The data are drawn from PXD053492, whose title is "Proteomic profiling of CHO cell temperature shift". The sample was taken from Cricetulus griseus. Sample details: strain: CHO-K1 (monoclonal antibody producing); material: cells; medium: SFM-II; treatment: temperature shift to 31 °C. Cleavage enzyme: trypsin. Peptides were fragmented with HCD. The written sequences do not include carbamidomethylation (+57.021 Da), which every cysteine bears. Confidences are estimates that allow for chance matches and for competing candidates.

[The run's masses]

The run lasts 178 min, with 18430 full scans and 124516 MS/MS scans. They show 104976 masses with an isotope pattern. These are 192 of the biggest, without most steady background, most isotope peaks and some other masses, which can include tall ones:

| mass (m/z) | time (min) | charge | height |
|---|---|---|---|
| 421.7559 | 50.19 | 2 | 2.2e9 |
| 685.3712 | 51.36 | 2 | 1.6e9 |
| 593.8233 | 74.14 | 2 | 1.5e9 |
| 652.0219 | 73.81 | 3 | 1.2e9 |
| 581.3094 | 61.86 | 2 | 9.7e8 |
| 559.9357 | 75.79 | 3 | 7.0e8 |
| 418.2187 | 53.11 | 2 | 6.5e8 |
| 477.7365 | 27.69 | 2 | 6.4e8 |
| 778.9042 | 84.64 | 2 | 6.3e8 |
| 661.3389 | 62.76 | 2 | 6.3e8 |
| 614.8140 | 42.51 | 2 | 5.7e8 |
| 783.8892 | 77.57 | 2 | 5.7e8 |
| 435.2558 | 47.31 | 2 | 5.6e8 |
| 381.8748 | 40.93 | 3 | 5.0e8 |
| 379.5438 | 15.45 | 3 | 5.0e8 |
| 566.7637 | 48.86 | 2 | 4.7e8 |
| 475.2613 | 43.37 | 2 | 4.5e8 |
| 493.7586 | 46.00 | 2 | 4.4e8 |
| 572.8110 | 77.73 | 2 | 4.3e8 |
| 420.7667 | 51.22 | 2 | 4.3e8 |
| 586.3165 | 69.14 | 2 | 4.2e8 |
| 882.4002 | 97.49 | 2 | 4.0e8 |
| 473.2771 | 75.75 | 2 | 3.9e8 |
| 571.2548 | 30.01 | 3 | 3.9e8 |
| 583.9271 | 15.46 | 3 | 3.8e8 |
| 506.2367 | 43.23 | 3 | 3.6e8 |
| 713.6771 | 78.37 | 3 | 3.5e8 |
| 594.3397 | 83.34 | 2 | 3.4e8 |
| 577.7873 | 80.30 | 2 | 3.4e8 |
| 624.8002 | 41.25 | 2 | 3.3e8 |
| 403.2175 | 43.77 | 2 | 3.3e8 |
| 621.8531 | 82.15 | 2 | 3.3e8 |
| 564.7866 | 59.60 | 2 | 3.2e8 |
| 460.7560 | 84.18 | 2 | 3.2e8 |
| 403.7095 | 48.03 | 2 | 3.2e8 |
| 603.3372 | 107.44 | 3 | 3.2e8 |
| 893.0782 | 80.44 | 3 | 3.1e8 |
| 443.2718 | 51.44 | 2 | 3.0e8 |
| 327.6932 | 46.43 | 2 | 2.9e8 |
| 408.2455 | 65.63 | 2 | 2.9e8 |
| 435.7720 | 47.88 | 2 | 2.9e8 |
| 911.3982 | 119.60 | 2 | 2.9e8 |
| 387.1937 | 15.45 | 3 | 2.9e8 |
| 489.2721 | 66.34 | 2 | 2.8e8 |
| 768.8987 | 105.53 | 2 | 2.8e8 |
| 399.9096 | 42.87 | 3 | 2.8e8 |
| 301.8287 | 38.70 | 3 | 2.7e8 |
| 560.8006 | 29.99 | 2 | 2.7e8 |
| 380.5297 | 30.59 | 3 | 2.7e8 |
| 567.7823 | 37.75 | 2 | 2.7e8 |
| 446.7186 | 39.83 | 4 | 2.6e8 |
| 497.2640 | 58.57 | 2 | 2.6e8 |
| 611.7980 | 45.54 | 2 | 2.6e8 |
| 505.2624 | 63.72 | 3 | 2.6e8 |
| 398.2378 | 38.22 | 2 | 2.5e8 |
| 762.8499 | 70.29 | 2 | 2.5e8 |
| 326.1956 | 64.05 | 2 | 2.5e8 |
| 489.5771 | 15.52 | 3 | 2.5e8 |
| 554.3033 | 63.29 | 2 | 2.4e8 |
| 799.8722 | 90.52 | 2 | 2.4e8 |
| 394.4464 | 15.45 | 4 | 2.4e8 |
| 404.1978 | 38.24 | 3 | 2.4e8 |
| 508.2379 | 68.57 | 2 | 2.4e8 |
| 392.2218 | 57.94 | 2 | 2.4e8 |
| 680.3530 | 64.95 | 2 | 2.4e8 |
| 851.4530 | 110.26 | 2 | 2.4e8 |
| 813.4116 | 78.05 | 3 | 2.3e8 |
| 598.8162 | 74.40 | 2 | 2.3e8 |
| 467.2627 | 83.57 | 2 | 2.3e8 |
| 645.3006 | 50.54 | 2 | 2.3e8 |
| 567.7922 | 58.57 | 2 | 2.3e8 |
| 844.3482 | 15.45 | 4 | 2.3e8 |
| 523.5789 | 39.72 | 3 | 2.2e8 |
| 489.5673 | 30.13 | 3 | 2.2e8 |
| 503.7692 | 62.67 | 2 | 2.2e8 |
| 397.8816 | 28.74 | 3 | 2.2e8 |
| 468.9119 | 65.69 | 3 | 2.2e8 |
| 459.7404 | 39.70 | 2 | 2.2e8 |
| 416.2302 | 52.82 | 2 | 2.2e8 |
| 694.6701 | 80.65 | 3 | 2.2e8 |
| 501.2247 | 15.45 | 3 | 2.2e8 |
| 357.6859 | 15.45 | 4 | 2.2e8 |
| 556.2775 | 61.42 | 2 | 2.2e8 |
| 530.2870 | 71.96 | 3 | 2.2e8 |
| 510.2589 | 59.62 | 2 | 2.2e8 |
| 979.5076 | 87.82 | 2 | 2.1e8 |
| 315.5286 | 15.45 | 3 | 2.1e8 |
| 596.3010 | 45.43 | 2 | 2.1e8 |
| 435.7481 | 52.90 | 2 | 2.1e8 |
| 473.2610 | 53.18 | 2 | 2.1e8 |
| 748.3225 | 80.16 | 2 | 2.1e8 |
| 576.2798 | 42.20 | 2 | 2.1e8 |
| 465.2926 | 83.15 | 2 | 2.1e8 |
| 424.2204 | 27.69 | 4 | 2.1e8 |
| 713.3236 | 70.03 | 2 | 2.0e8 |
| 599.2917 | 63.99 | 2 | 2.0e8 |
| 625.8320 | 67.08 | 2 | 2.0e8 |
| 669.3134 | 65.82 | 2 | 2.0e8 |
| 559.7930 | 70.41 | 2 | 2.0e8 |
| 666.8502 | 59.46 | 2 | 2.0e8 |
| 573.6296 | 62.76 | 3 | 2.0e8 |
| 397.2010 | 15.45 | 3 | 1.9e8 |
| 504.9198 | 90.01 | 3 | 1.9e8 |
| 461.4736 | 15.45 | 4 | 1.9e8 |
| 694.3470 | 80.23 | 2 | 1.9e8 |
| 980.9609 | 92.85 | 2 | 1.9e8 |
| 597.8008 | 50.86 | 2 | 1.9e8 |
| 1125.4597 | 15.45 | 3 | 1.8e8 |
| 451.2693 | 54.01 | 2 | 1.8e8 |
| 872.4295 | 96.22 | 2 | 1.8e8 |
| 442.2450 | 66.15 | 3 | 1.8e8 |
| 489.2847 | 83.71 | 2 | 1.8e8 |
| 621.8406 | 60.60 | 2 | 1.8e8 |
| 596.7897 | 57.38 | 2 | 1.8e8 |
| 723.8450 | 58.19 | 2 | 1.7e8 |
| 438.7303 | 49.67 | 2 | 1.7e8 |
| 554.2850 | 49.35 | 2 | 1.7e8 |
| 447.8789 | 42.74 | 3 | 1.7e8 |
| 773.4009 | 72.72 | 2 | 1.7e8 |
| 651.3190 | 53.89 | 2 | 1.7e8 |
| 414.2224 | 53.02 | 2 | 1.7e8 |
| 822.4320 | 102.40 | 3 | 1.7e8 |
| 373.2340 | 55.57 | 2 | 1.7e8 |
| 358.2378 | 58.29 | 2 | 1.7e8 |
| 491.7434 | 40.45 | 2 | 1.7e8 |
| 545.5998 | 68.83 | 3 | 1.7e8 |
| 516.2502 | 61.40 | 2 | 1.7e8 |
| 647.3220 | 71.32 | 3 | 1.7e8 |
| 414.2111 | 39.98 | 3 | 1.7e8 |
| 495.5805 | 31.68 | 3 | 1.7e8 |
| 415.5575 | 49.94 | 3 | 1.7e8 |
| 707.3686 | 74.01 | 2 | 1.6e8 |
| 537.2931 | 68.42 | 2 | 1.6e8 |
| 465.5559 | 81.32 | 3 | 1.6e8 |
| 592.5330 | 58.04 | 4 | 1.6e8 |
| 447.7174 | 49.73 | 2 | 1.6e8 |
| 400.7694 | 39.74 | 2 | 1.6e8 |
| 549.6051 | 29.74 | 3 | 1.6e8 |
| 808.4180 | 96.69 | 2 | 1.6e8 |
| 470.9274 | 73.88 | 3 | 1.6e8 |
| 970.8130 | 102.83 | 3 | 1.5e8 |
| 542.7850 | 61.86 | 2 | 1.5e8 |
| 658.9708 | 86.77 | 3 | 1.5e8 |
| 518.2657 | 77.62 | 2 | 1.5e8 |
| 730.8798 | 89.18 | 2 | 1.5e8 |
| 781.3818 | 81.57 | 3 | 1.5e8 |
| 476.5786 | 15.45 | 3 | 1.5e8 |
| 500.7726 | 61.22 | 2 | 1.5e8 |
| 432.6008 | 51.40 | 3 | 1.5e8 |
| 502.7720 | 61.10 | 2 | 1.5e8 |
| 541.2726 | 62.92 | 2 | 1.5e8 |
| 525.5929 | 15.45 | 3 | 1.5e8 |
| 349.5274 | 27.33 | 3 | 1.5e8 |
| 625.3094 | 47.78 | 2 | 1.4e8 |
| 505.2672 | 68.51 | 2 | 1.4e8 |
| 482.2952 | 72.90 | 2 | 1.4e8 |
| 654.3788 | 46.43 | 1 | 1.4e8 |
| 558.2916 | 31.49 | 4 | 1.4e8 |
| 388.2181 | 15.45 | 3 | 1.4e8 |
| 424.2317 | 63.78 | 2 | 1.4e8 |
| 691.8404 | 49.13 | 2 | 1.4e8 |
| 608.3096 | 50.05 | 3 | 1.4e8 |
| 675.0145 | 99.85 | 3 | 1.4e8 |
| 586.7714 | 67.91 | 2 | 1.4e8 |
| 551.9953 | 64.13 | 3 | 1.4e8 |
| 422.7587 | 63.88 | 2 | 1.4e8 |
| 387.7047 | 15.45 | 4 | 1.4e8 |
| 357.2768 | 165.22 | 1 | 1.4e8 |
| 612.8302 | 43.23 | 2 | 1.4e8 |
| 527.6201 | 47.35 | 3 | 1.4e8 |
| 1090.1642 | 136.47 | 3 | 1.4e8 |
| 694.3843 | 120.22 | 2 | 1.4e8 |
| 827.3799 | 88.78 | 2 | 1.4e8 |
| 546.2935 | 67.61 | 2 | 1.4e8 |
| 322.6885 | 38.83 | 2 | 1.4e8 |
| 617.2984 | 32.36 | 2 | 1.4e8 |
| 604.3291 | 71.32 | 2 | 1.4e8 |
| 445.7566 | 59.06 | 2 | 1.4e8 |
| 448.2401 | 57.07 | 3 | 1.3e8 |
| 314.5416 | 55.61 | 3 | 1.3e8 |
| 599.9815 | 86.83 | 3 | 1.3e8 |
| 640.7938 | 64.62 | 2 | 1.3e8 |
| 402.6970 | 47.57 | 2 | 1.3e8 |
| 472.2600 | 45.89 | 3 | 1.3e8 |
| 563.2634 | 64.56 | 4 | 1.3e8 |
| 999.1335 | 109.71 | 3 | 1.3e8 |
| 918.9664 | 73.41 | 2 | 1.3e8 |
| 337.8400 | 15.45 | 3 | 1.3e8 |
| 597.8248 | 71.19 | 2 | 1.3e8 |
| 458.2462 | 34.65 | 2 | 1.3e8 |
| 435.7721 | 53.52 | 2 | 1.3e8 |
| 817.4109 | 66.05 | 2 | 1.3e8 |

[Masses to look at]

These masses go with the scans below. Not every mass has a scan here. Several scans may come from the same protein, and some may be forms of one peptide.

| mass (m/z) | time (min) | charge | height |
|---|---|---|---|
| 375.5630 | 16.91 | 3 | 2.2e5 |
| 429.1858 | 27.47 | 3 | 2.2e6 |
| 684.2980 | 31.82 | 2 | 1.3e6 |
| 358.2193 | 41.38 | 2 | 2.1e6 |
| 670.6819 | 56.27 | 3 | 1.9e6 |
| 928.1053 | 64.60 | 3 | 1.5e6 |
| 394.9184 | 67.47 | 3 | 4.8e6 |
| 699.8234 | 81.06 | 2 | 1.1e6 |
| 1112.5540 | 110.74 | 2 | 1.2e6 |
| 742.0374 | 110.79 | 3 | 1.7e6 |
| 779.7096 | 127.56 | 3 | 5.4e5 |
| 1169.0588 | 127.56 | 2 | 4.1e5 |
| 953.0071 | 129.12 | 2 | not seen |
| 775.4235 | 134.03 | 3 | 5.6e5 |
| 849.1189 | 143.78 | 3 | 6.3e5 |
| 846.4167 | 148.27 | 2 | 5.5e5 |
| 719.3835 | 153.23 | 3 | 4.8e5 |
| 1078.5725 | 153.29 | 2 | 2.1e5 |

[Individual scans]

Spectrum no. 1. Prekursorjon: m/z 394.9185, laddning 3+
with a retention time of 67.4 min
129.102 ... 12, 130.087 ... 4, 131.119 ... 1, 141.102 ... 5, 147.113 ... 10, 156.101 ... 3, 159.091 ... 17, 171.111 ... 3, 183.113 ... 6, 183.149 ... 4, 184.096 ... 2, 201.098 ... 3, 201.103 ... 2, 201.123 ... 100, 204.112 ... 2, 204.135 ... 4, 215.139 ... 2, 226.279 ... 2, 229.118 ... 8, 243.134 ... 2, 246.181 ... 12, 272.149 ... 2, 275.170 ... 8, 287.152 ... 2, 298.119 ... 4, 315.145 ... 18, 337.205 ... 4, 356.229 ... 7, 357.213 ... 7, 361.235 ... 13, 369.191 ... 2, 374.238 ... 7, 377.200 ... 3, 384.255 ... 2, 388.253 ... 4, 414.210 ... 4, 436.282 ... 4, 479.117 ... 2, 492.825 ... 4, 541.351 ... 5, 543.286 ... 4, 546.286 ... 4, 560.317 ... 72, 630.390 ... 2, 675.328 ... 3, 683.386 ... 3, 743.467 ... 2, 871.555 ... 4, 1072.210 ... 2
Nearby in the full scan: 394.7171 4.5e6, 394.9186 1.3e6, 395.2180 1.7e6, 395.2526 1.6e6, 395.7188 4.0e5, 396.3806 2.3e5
Top candidate: TPIKLELIAGK
Match confidence: high, 90%
Protein: CDGSH iron sulfur domain 3 (Cisd3, G3H5V7)
Ions assigned: 361.24 (y10^3), 129.10 (y1-18), 147.11 (y1), 275.17 (y3), 541.35 (y10^2), 436.28 (y8^2), 204.14 (y2), 388.25 (y4), 130.09 (y1-17), 492.83 (y9^2), 871.56 (y8), 171.11 (a2), 743.47 (y7), 630.39 (y6)

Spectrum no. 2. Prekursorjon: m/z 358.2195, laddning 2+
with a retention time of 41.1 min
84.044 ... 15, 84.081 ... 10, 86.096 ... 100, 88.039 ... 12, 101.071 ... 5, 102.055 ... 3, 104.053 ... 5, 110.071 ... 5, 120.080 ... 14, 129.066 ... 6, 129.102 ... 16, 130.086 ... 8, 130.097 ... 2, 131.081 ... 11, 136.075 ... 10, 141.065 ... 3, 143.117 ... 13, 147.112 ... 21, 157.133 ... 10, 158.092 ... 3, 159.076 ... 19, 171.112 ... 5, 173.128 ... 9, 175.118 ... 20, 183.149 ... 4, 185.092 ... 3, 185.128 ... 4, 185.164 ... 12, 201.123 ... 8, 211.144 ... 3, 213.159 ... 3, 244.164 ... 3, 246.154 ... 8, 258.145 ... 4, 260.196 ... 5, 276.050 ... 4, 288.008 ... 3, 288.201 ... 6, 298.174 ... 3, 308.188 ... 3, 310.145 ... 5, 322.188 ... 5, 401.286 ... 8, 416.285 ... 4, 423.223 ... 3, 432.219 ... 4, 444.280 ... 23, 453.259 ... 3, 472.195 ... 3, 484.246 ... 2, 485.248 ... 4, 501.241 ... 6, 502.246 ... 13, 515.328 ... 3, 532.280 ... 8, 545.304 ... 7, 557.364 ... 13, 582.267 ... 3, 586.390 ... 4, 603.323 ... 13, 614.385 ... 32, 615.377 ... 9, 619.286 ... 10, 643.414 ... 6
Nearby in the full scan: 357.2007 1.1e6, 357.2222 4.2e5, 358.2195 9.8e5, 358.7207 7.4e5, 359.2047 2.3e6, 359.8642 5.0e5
Top candidate: TGLSPLK
Match confidence: very high, 98%
Protein: CDGSH iron sulfur domain 3 (Cisd3, G3H5V7)
Ions assigned: 86.10 (imm L/I), 614.39 (y6), 444.28 (y4), 147.11 (y1), 159.08 (b2), 129.10 (y1-18), 143.12 (int(GL-28)), 557.36 (y5), 131.08 (a2), 84.08 (imm K-17), 173.13 (int(LS-28)), 201.12 (int(LS)), 130.09 (y1-17), 260.20 (y2), 171.11 (int(GL)), 183.15 (int(PL-28)), 258.15 (int(GLS)), 211.14 (int(PL)), 244.16 (a3), 185.09 (int(SP)), 141.07 (b2-18), 298.17 (int(LSP))

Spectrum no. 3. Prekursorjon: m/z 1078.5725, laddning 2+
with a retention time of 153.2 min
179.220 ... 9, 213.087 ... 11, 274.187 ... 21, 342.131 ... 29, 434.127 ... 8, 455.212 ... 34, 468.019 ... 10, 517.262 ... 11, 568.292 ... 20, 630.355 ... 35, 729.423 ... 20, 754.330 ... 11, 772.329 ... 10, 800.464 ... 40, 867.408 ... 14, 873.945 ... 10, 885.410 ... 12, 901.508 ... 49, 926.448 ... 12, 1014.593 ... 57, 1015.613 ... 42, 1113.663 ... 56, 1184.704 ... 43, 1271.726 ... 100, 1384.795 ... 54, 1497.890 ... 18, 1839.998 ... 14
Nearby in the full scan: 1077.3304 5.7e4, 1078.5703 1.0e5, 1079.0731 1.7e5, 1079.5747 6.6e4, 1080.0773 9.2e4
Top candidate: DTTPDELLSAVLTAVLQDVR
Match confidence: very high, 99%
Protein: LOW QUALITY PROTEIN: 3-ketoacyl-CoA thiolase B, peroxisomal isoform X2 (LOC100754813, A0A9J7G0A4)
Ions assigned: 1271.73 (y12), 1014.59 (y9), 1113.66 (y10), 1384.80 (y13), 901.51 (y8), 1184.70 (y11), 800.46 (y7), 630.36 (y5), 455.21 (int(PDEL)), 342.13 (int(PDE)), 274.19 (y2), 729.42 (y6), 568.29 (int(PDELL)), 1497.89 (y14), 867.41 (b8-18), 885.41 (b8), 213.09 (int(PD)), 754.33 (b7-18), 772.33 (b7)

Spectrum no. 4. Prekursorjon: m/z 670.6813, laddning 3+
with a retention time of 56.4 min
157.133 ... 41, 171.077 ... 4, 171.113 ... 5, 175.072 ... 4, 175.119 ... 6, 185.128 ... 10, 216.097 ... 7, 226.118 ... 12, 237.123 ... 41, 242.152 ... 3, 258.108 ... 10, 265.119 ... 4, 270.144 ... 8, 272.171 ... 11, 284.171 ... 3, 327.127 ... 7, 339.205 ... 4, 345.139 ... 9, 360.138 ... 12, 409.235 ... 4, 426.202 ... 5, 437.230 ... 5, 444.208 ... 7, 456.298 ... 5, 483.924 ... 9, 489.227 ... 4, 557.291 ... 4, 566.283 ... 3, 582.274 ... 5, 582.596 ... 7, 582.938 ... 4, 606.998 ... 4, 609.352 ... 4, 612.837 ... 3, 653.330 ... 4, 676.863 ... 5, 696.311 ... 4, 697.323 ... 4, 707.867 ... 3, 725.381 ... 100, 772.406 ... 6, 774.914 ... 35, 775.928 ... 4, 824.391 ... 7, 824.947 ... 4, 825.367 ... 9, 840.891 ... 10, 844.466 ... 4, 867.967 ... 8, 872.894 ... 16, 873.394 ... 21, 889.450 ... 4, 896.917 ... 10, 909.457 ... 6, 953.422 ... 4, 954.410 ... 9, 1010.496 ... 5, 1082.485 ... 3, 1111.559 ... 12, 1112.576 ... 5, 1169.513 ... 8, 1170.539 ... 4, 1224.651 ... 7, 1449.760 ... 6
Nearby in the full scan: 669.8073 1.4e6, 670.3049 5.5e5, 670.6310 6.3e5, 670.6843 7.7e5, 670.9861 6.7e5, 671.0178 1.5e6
Top candidate: SSTSVVPQITTHYTVHPR
Match confidence: very high, 99%
Protein: Electron transfer flavoprotein-ubiquinone oxidoreductase (Etfdh, A0A8C2N3Y3)
Ions assigned: 725.38 (y12^2), 237.12 (int(YT-28)), 774.91 (y13^2), 226.12 (int(PQ)), 1111.56 (y9), 272.17 (y2), 258.11 (b3-18), 345.14 (b4-18), 867.97 (y15^2), 444.21 (b5-18), 1224.65 (y10), 772.41 (y6), 909.46 (y7), 1449.76 (y12), 175.12 (y1), 676.86 (y11^2), 609.35 (y5), 265.12 (int(YT)), 409.24 (y3), 175.07 (b2), 612.84 (y10^2)

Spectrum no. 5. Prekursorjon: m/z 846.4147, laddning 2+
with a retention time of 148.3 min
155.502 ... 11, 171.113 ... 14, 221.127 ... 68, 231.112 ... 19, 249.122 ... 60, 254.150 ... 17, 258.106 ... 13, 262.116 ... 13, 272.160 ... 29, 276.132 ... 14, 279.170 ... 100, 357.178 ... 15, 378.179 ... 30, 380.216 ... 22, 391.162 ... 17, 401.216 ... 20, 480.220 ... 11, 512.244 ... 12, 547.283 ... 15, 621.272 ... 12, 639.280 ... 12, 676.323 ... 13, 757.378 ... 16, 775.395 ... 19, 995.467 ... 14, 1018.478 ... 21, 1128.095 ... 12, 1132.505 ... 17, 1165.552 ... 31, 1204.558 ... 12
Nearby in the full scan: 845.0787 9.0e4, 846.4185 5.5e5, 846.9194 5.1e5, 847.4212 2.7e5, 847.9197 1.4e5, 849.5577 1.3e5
Top candidate: GLTFQEVENFFTFL
Match confidence: very high, 99%
Protein: Calcium uptake protein 1, mitochondrial (Micu1, A0A8C2QGM6)
Ions assigned: 279.17 (y2), 221.13 (int(TF-28)), 249.12 (int(TF)), 1165.55 (b10), 272.16 (b3), 380.22 (y3), 1018.48 (b9), 401.22 (b4-18), 775.40 (b7), 231.11 (int(TF-18)), 391.16 (int(ENF)), 254.15 (b3-18), 757.38 (b7-18), 357.18 (int(QEV)), 547.28 (b5), 171.11 (b2), 276.13 (int(FQ)), 258.11 (int(QE)), 262.12 (int(NF)), 676.32 (b6)

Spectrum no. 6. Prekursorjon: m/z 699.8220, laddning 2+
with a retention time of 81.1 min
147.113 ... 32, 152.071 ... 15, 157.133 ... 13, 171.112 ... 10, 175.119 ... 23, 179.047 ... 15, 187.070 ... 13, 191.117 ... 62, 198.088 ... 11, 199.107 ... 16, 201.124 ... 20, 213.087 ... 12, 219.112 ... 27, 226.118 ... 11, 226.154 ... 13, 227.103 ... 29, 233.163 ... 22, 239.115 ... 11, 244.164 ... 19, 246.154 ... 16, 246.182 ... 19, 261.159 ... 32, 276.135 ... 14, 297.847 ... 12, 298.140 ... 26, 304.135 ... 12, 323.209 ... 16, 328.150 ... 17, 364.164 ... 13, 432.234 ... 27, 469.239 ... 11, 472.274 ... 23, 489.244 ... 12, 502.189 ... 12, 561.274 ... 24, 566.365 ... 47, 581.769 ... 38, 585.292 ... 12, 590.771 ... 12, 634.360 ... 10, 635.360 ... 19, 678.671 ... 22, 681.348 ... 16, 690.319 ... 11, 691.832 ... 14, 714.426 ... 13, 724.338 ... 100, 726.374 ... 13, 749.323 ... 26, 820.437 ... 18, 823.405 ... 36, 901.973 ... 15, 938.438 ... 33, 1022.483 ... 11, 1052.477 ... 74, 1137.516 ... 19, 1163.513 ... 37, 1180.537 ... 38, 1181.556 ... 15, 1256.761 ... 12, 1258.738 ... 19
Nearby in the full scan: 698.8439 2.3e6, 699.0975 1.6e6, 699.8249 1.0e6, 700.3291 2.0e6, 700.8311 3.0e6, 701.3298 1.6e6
Top candidate: AFQNDVYEWAR
Match confidence: very high, 99%
Protein: Acyl-CoA desaturase 2 (LOC100750890, G3HZ97)
Ions assigned: 724.34 (y5), 1052.48 (y8), 191.12 (a2), 581.77 (y9-18^2), 1180.54 (y9), 1163.51 (y9-17), 823.41 (y6), 938.44 (y7), 219.11 (b2), 432.23 (y3), 561.27 (y4), 175.12 (y1), 246.15 (y2), 276.14 (int(FQ)), 590.77 (y9^2)

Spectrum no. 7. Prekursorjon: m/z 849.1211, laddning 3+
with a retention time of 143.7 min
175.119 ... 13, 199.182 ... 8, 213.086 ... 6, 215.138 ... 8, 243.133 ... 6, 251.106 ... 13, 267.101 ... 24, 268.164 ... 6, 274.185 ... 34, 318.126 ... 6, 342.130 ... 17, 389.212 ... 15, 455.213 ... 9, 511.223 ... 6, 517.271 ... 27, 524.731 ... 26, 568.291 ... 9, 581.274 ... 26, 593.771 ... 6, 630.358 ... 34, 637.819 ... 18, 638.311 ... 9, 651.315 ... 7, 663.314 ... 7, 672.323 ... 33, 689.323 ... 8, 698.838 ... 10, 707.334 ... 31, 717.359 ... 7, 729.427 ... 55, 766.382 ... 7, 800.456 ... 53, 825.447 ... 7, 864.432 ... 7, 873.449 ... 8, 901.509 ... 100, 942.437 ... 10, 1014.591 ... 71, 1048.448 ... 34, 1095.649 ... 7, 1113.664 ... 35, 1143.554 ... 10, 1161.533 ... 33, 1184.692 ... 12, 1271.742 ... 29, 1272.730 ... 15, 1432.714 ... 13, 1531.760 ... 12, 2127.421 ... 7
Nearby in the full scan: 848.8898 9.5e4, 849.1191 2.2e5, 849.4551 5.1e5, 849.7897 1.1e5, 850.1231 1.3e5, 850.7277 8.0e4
Against scan 3, this peptide measures about 389.21 Da heavier. Shared peaks include scan 3's y5, y6, y7, y8, y9, y10, y11 and y12. Shifted by that mass: that scan's b7 to 1161.53 (b11 here).
Top candidate: GGFKDTTPDELLSAVLTAVLQDVR
Match confidence: very high, 99%
Protein: LOW QUALITY PROTEIN: 3-ketoacyl-CoA thiolase B, peroxisomal isoform X2 (LOC100754813, A0A9J7G0A4)
Ions assigned: 901.51 (y8), 1014.59 (y9), 729.43 (y6), 800.46 (y7), 1113.66 (y10), 630.36 (y5), 1048.45 (b10), 274.19 (y2), 672.32 (b13-18^2), 1161.53 (b11), 707.33 (b7), 1271.74 (y12), 517.27 (y4), 581.27 (b11^2), 524.73 (b10^2), 637.82 (b12^2), 342.13 (int(PDE)), 389.21 (y3), 1432.71 (b14), 175.12 (y1), 1184.69 (y11), 1531.76 (b15), 1143.55 (b11-18), 455.21 (int(PDEL)), 873.45 (b17^2), 215.14 (int(LT)), 689.32 (b7-18), 1095.65 (y10-18), 864.43 (b17-18^2), 766.38 (b15^2), 243.13 (int(EL)), 213.09 (int(PD)), 318.13 (int(DTT))

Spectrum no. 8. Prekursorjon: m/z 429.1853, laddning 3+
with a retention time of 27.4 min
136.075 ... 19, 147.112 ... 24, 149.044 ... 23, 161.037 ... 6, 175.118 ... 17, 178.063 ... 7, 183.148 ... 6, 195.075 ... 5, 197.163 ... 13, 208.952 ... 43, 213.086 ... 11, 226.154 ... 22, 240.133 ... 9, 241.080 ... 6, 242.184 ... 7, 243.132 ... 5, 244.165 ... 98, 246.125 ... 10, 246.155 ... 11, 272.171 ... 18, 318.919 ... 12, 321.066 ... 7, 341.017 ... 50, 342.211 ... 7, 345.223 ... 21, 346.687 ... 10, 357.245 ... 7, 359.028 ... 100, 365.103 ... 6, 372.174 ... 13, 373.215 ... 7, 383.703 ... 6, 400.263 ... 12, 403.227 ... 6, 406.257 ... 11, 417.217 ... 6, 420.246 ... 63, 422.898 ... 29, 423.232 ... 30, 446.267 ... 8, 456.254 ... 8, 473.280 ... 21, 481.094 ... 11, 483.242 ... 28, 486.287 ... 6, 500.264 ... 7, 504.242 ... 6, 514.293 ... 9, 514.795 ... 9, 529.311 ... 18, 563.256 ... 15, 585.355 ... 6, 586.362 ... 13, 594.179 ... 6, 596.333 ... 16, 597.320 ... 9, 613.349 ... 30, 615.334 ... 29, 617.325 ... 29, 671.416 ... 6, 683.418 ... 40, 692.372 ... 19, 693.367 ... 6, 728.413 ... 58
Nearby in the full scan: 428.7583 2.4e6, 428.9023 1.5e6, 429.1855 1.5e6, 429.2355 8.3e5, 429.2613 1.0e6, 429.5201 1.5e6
Top candidate: CCCIYEKPR
Match confidence: very high, 99%
Protein: E3 ubiquitin-protein ligase PPP1R11 (Ppp1r11, G3HVU9)
Ions assigned: 483.24 (y7^2), 136.08 (imm Y), 692.37 (y5), 272.17 (y2), 529.31 (y4), 175.12 (y1), 563.26 (y8^2), 400.26 (y3), 481.09 (b3), 346.69 (y5^2), 321.07 (b2), 403.23 (y6^2), 594.18 (b4)
Probable second peptide in the scan: QESEKPLQVAR/3 at m/z 428.90, with 246.16 (y2), 345.22 (y3), 473.28 (y4), 586.36 (y5), 683.42 (y6)

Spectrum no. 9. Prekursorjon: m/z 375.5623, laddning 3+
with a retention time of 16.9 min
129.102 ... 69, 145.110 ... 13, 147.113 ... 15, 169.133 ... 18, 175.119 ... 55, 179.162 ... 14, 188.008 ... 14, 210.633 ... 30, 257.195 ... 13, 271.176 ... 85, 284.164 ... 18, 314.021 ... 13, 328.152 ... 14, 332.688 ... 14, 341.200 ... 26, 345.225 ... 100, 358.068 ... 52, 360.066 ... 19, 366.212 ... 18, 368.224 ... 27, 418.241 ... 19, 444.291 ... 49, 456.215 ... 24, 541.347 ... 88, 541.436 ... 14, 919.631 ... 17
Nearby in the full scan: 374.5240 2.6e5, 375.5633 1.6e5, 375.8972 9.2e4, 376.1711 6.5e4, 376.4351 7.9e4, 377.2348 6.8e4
Top candidate: KKPTEPVAVR
Match confidence: very high, 99%
Protein: Putative small subunit processome component 20 like protein (H671_1g1908, A0A061IKS1)
Ions assigned: 345.23 (y3), 541.35 (y5), 271.18 (y5^2), 129.10 (b2^2), 175.12 (y1), 444.29 (y4), 341.20 (b6^2), 284.16 (b5-17^2), 328.15 (int(PTE)), 332.69 (b6-17^2), 257.20 (b2)

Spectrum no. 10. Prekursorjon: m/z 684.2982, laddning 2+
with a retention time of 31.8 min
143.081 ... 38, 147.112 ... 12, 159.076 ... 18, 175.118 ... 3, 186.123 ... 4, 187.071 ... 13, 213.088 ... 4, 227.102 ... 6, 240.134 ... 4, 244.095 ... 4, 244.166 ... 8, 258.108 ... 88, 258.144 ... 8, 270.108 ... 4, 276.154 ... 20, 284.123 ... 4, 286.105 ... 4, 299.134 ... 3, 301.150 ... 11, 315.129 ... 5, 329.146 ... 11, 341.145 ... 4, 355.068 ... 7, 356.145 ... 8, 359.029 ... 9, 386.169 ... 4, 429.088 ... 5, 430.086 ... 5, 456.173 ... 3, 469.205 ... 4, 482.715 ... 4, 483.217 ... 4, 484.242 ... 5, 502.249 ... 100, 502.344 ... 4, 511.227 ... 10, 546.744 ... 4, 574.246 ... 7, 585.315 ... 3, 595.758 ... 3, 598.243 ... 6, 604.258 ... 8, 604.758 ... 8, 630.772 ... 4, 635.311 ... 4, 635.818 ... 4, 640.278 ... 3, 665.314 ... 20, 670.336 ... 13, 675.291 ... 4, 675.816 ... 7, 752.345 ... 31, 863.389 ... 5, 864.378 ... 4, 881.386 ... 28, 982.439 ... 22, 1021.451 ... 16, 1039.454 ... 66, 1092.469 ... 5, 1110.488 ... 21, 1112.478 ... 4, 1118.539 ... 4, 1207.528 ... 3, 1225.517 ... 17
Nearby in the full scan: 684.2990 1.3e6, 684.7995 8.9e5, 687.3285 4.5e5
Top candidate: AADAGTESYPEEK
Match confidence: very high, 99%
Protein: Calcium uptake protein 1, mitochondrial (Micu1, A0A8C2QGM6)
Ions assigned: 502.25 (y4), 258.11 (b3), 1039.45 (y9), 143.08 (b2), 752.35 (y6), 881.39 (y7), 982.44 (y8), 1110.49 (y10), 276.15 (y2), 665.31 (y5), 159.08 (int(GT)), 1225.52 (y11), 1021.45 (y9-18), 187.07 (int(AD)), 147.11 (y1), 301.15 (a4), 329.15 (b4), 511.23 (y9-18^2), 356.15 (int(PEE)), 604.76 (y11-18^2+i), 604.26 (y11-18^2), 258.14 (y2-18), 227.10 (int(PE)), 598.24 (b7-18), 315.13 (int(ADAG)), 484.24 (y4-18), 546.74 (y10-18^2), 469.21 (b6-18), 483.22 (y8-18^2+i), 675.29 (p-18^2), 386.17 (b5), 482.72 (y8-18^2)

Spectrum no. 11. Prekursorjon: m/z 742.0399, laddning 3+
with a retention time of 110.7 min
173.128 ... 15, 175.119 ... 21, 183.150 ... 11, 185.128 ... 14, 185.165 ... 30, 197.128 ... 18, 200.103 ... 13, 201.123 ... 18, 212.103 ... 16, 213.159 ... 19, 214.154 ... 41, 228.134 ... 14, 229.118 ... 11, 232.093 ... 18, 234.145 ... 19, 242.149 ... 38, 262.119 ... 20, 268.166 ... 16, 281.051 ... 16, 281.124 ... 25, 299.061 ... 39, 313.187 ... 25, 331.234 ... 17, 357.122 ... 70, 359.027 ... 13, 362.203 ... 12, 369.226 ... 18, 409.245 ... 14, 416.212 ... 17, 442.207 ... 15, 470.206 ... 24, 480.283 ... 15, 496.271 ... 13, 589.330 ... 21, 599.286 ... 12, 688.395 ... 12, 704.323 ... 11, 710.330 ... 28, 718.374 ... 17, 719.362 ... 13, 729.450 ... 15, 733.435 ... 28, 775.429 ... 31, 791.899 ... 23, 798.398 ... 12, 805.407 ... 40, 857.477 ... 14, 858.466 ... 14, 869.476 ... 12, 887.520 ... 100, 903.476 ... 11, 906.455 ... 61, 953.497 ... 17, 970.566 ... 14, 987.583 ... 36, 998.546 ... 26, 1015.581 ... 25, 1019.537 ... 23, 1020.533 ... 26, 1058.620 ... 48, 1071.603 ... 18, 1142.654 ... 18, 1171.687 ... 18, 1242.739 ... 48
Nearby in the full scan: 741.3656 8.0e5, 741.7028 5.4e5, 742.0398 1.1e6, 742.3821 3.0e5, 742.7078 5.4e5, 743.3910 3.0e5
Top candidate: SGSLAAESIFNQLTSENLQSK
Match confidence: high, 90%
Protein: Electron transfer flavoprotein-ubiquinone oxidoreductase (Etfdh, A0A8C2N3Y3)
Ions assigned: 906.46 (y8), 805.41 (y7), 1020.53 (y9+i), 1019.54 (y9), 589.33 (y5), 234.15 (y2), 232.09 (b3), 416.21 (b5), 718.37 (y6), 798.40 (b9-18), 362.20 (y3)

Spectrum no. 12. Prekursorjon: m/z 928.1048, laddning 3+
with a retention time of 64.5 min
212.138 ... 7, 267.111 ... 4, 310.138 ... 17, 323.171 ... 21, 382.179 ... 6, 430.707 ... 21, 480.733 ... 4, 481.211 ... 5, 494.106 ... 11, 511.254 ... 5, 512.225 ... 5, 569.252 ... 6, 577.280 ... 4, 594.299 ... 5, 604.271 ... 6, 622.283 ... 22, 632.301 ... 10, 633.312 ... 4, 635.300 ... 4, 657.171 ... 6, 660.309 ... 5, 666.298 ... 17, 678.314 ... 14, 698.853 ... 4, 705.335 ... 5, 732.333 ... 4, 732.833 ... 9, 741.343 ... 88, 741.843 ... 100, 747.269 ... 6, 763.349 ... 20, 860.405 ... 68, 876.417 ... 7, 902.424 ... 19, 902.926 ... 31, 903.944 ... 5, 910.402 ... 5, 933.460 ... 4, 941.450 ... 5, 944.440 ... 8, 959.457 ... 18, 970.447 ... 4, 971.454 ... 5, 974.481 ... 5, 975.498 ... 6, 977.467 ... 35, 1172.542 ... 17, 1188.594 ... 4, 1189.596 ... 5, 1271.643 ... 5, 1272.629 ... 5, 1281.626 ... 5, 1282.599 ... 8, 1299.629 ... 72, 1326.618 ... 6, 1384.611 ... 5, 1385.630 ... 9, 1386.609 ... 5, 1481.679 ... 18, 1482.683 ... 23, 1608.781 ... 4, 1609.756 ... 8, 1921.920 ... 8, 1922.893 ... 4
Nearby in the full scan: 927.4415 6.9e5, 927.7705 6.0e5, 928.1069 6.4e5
Top candidate: HSTPGPTPTTPPQPPDPSQPPPGPMQH as its M+2 isotope
Match confidence: very high, 99%
Protein: E3 ubiquitin-protein ligase PPP1R11 (Ppp1r11, G3HVU9)
Ions assigned: 741.84 (y14^2+i), 741.34 (y14^2), 1299.63 (b13), 860.41 (y8), 977.47 (b10), 902.93 (y17^2+i), 1482.68 (y14+i), 622.28 (int(PPDPSQ)), 323.17 (int(PPQ)), 430.71 (y8^2), 763.35 (y7), 902.42 (y17^2), 959.46 (b10-18), 1481.68 (y14), 310.14 (int(PPD)), 1172.54 (y11), 666.30 (y6), 678.31 (b7), 632.30 (int(PPQPPD)), 732.83 (y14-17^2), 1609.76 (y15), 1282.60 (b13-17), 944.44 (y18-17^2), 876.42 (b9), 382.18 (y7^2), 569.25 (y5), 660.31 (b7-18), 1281.63 (b13-18), 971.45 (y9-17), 512.23 (y4), 1384.61 (y13), 267.11 (y2-17), 1608.78 (b16), 577.28 (b6), 732.33 (y14-18^2), 698.85 (b14^2)

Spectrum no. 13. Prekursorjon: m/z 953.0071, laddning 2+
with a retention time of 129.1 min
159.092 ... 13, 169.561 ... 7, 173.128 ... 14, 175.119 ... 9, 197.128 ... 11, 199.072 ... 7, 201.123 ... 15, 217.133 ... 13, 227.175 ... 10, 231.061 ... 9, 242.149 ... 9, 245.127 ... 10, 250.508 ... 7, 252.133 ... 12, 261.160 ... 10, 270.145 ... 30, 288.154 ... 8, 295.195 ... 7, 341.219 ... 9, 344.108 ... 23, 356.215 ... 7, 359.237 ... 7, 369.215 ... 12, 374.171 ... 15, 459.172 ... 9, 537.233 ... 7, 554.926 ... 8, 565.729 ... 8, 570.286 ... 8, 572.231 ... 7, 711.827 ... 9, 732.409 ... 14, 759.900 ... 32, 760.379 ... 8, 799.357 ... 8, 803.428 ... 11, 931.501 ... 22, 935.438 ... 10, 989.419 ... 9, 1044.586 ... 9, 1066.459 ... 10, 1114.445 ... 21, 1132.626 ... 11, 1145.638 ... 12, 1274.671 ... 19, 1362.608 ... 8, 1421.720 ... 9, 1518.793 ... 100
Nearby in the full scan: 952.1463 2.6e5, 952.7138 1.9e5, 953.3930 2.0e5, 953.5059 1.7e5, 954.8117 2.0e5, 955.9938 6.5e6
Top candidate: LSSVPFETIQALDVVMR
Match confidence: very high, 99%
Protein: Protein argonaute-2 (Ago2, A0A9J7GUR3)
Ions assigned: 1518.79 (y13), 759.90 (y13^2), 270.15 (b3-18), 931.50 (y8), 1274.67 (y11), 374.17 (int(PFE)), 201.12 (b2), 173.13 (a2), 732.41 (y6), 217.13 (int(PF-28)), 369.22 (b4-18), 1145.64 (y10), 197.13 (int(VP)), 245.13 (int(PF)), 242.15 (int(IQ)), 1421.72 (y12), 175.12 (y1), 1044.59 (y9), 288.15 (b3), 760.38 (b7)

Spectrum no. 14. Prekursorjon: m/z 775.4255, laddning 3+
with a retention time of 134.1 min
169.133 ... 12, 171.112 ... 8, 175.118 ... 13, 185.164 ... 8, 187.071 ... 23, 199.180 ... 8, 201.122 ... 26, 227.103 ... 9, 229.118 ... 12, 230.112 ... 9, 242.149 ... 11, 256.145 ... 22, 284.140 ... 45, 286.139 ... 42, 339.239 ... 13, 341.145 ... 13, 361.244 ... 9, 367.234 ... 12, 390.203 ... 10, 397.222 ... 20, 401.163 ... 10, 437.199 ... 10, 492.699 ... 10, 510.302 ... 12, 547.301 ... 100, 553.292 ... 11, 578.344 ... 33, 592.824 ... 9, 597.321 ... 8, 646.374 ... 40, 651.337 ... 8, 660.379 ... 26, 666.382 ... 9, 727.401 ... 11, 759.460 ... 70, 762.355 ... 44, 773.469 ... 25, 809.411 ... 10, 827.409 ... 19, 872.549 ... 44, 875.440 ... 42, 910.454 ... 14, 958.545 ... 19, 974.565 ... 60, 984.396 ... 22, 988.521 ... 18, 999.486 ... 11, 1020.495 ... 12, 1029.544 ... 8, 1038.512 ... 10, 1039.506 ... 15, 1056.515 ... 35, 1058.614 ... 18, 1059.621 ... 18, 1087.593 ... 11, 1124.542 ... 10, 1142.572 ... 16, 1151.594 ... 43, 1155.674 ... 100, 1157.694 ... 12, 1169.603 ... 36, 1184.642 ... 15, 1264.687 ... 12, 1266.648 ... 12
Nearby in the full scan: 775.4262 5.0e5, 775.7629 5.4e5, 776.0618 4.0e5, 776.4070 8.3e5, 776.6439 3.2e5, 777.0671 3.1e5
Top candidate: LGPVTETETQLPWILVGETLK
Match confidence: very high, 99%
Protein: Putative small subunit processome component 20 like protein (H671_1g1908, A0A061IKS1)
Ions assigned: 1155.67 (y10), 547.30 (y5), 759.46 (y7), 284.14 (int(PW)), 872.55 (y8), 1151.59 (b11-18), 646.37 (y6), 1169.60 (b11), 1056.52 (b10), 578.34 (y10^2), 201.12 (int(VT)), 187.07 (int(GE)), 256.15 (int(PW-28)), 397.22 (int(LPW)), 827.41 (b8), 1059.62 (y9+i), 1058.61 (y9), 1039.51 (b10-17), 910.45 (b9-18), 339.24 (a4), 510.30 (int(LPWI)), 1266.65 (b12), 367.23 (b4), 242.15 (int(QL)), 809.41 (b8-18), 1038.51 (b10-18), 361.24 (y3), 230.11 (int(TQ)), 597.32 (b6), 171.11 (b2)
Probable second peptide in the scan: DGLDYILGALECGR/2 at m/z 776.37, with 175.12 (y1), 286.14 (b3), 401.16 (b4), 762.36 (y7), 875.44 (y8), 988.52 (y9)

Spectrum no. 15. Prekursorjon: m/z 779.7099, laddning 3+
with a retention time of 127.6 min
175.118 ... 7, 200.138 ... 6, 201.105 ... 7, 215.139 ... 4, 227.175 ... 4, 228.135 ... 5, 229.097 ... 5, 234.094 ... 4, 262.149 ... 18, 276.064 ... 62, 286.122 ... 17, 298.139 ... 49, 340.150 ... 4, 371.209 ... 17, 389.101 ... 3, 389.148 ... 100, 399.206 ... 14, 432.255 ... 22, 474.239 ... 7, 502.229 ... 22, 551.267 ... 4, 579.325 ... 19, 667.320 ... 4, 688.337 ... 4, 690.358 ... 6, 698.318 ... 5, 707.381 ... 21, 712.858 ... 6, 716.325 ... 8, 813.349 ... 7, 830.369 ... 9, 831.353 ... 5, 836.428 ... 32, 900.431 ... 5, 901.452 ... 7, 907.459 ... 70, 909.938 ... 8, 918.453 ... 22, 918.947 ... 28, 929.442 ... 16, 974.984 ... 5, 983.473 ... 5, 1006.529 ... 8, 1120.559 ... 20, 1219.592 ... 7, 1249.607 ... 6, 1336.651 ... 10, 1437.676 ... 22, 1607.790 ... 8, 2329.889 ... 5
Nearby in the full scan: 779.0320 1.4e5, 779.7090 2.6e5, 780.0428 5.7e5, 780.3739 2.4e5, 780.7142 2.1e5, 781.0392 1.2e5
Top candidate: DCLIPMGITSENVAEQFGISR
Match confidence: very high, 99%
Protein: LOW QUALITY PROTEIN: 3-ketoacyl-CoA thiolase B, peroxisomal isoform X2 (LOC100754813, A0A9J7G0A4)
Ions assigned: 389.15 (b3), 907.46 (y8), 276.06 (b2), 836.43 (y7), 918.95 (y17^2+i), 432.26 (y4), 502.23 (b4), 1437.68 (y13), 918.45 (y17^2), 707.38 (y6), 1120.56 (y10), 579.33 (y5), 262.15 (y2), 286.12 (int(PMG)), 399.21 (int(IPMG)), 1336.65 (y12), 1607.79 (y15), 1006.53 (y9), 909.94 (y17-17^2), 474.24 (a4), 175.12 (y1), 1249.61 (y11), 690.36 (y6-17), 974.98 (y18^2), 900.43 (b8), 983.47 (b9-18), 227.18 (int(LI)), 215.14 (int(IT))

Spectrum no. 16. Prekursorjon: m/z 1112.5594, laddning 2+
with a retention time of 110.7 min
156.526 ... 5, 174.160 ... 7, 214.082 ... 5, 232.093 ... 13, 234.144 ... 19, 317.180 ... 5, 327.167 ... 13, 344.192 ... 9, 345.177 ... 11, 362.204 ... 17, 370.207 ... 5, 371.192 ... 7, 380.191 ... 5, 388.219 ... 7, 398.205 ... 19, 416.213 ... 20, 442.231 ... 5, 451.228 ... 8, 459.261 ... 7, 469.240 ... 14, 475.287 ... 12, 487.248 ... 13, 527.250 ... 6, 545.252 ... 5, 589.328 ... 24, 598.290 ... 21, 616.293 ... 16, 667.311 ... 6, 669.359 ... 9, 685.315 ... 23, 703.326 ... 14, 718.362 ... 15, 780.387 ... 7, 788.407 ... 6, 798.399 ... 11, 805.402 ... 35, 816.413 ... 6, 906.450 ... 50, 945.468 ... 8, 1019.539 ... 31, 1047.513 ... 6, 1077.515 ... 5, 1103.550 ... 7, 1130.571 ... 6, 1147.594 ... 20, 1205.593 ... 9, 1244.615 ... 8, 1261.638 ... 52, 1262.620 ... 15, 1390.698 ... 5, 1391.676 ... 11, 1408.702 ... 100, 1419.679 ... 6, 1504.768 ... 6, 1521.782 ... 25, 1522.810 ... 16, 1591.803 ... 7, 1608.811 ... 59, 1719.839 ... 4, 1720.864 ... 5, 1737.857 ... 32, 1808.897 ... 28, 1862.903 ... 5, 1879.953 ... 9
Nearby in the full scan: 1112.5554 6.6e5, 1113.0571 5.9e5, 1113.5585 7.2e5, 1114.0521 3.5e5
Same neutral mass as scan 11, in a different charge state and at about the same time. Recurring here: scan 11's b5, y2, y3, y5, y6, y7, y8 and y9.
Top candidate: SGSLAAESIFNQLTSENLQSK
Match confidence: very high, 99%
Protein: Electron transfer flavoprotein-ubiquinone oxidoreductase (Etfdh, A0A8C2N3Y3)
Ions assigned: 1408.70 (y12), 1608.81 (y14), 1261.64 (y11), 906.45 (y8), 805.40 (y7), 1737.86 (y15), 1019.54 (y9), 1808.90 (y16), 1521.78 (y13), 589.33 (y5), 685.32 (b8-18), 598.29 (b7-18), 416.21 (b5), 1147.59 (y10), 398.21 (b5-18), 234.14 (y2), 362.20 (y3), 616.29 (b7), 718.36 (y6), 703.33 (b8), 469.24 (b6-18), 232.09 (b3), 487.25 (b6), 327.17 (b4-18), 475.29 (y4), 798.40 (b9-18), 345.18 (b4), 1391.68 (y12-17), 1879.95 (y17), 344.19 (y3-18), 1205.59 (b12), 945.47 (b10-18), 1244.62 (y11-17), 388.22 (a5), 1591.80 (y14-17), 1103.55 (p-18^2), 1130.57 (y10-17), 816.41 (b9), 1504.77 (y13-17), 1077.52 (b11), 317.18 (a4), 1390.70 (y12-18), 214.08 (b3-18), 1720.86 (y15-17), 1862.90 (b18), 1719.84 (y15-18)

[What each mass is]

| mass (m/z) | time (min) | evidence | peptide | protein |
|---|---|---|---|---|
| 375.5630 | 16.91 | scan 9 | KKPTEPVAVR | Putative small subunit processome component 20 like protein (A0A061IKS1) |
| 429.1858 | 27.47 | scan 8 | CCCIYEKPR | Ppp1r11 |
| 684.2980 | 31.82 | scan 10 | AADAGTESYPEEK | Micu1 |
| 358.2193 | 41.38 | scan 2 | TGLSPLK | Cisd3 |
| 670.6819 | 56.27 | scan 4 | SSTSVVPQITTHYTVHPR | Etfdh |
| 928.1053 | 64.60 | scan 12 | HSTPGPTPTTPPQPPDPSQPPPGPMQH as its M+2 isotope | Ppp1r11 |
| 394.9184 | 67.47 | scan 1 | TPIKLELIAGK | Cisd3 |
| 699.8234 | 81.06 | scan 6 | AFQNDVYEWAR | Acyl-CoA desaturase 2 (G3HZ97) |
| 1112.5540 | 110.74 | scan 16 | SGSLAAESIFNQLTSENLQSK | Etfdh |
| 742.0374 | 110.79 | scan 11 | SGSLAAESIFNQLTSENLQSK | Etfdh |
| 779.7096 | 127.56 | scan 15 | DCLIPMGITSENVAEQFGISR | LOW QUALITY PROTEIN: 3-ketoacyl-CoA thiolase B, peroxisomal isoform X2 (A0A9J7G0A4) |
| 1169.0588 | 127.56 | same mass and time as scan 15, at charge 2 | DCLIPMGITSENVAEQFGISR | LOW QUALITY PROTEIN: 3-ketoacyl-CoA thiolase B, peroxisomal isoform X2 (A0A9J7G0A4) |
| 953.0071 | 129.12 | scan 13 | LSSVPFETIQALDVVMR | Ago2 |
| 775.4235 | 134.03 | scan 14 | LGPVTETETQLPWILVGETLK | Putative small subunit processome component 20 like protein (A0A061IKS1) |
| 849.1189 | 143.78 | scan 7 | GGFKDTTPDELLSAVLTAVLQDVR | LOW QUALITY PROTEIN: 3-ketoacyl-CoA thiolase B, peroxisomal isoform X2 (A0A9J7G0A4) |
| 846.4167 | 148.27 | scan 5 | GLTFQEVENFFTFL | Micu1 |
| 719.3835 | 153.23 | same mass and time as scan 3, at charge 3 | DTTPDELLSAVLTAVLQDVR | LOW QUALITY PROTEIN: 3-ketoacyl-CoA thiolase B, peroxisomal isoform X2 (A0A9J7G0A4) |
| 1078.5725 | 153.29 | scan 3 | DTTPDELLSAVLTAVLQDVR | LOW QUALITY PROTEIN: 3-ketoacyl-CoA thiolase B, peroxisomal isoform X2 (A0A9J7G0A4) |

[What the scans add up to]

- Scans 1 and 2: 2 peptides of CDGSH iron sulfur domain 3 (Cisd3, G3H5V7). These scans cover residues 55-65 and 90-96 of its 137 residues.
- Scans 3, 7 and 15: 3 peptides of LOW QUALITY PROTEIN: 3-ketoacyl-CoA thiolase B, peroxisomal isoform X2 (LOC100754813, A0A9J7G0A4). These scans cover residues 54-77 and 176-196 of its 424 residues.
- Scans 4, 11 and 16: 2 peptides of Electron transfer flavoprotein-ubiquinone oxidoreductase (Etfdh, A0A8C2N3Y3). These scans cover residues 34-51 and 406-426 of its 617 residues.
- Scans 5 and 10: 2 peptides of Calcium uptake protein 1, mitochondrial (Micu1, A0A8C2QGM6). These scans cover residues 89-101 and 366-379 of its 483 residues.
- Scans 8 and 12: 2 peptides of E3 ubiquitin-protein ligase PPP1R11 (Ppp1r11, G3HVU9). These scans cover residues 60-68 and 100-126 of its 126 residues.
- Scans 9 and 14: 2 peptides of Putative small subunit processome component 20 like protein (H671_1g1908, A0A061IKS1). These scans cover residues 254-274 and 2515-2524 of its 2793 residues.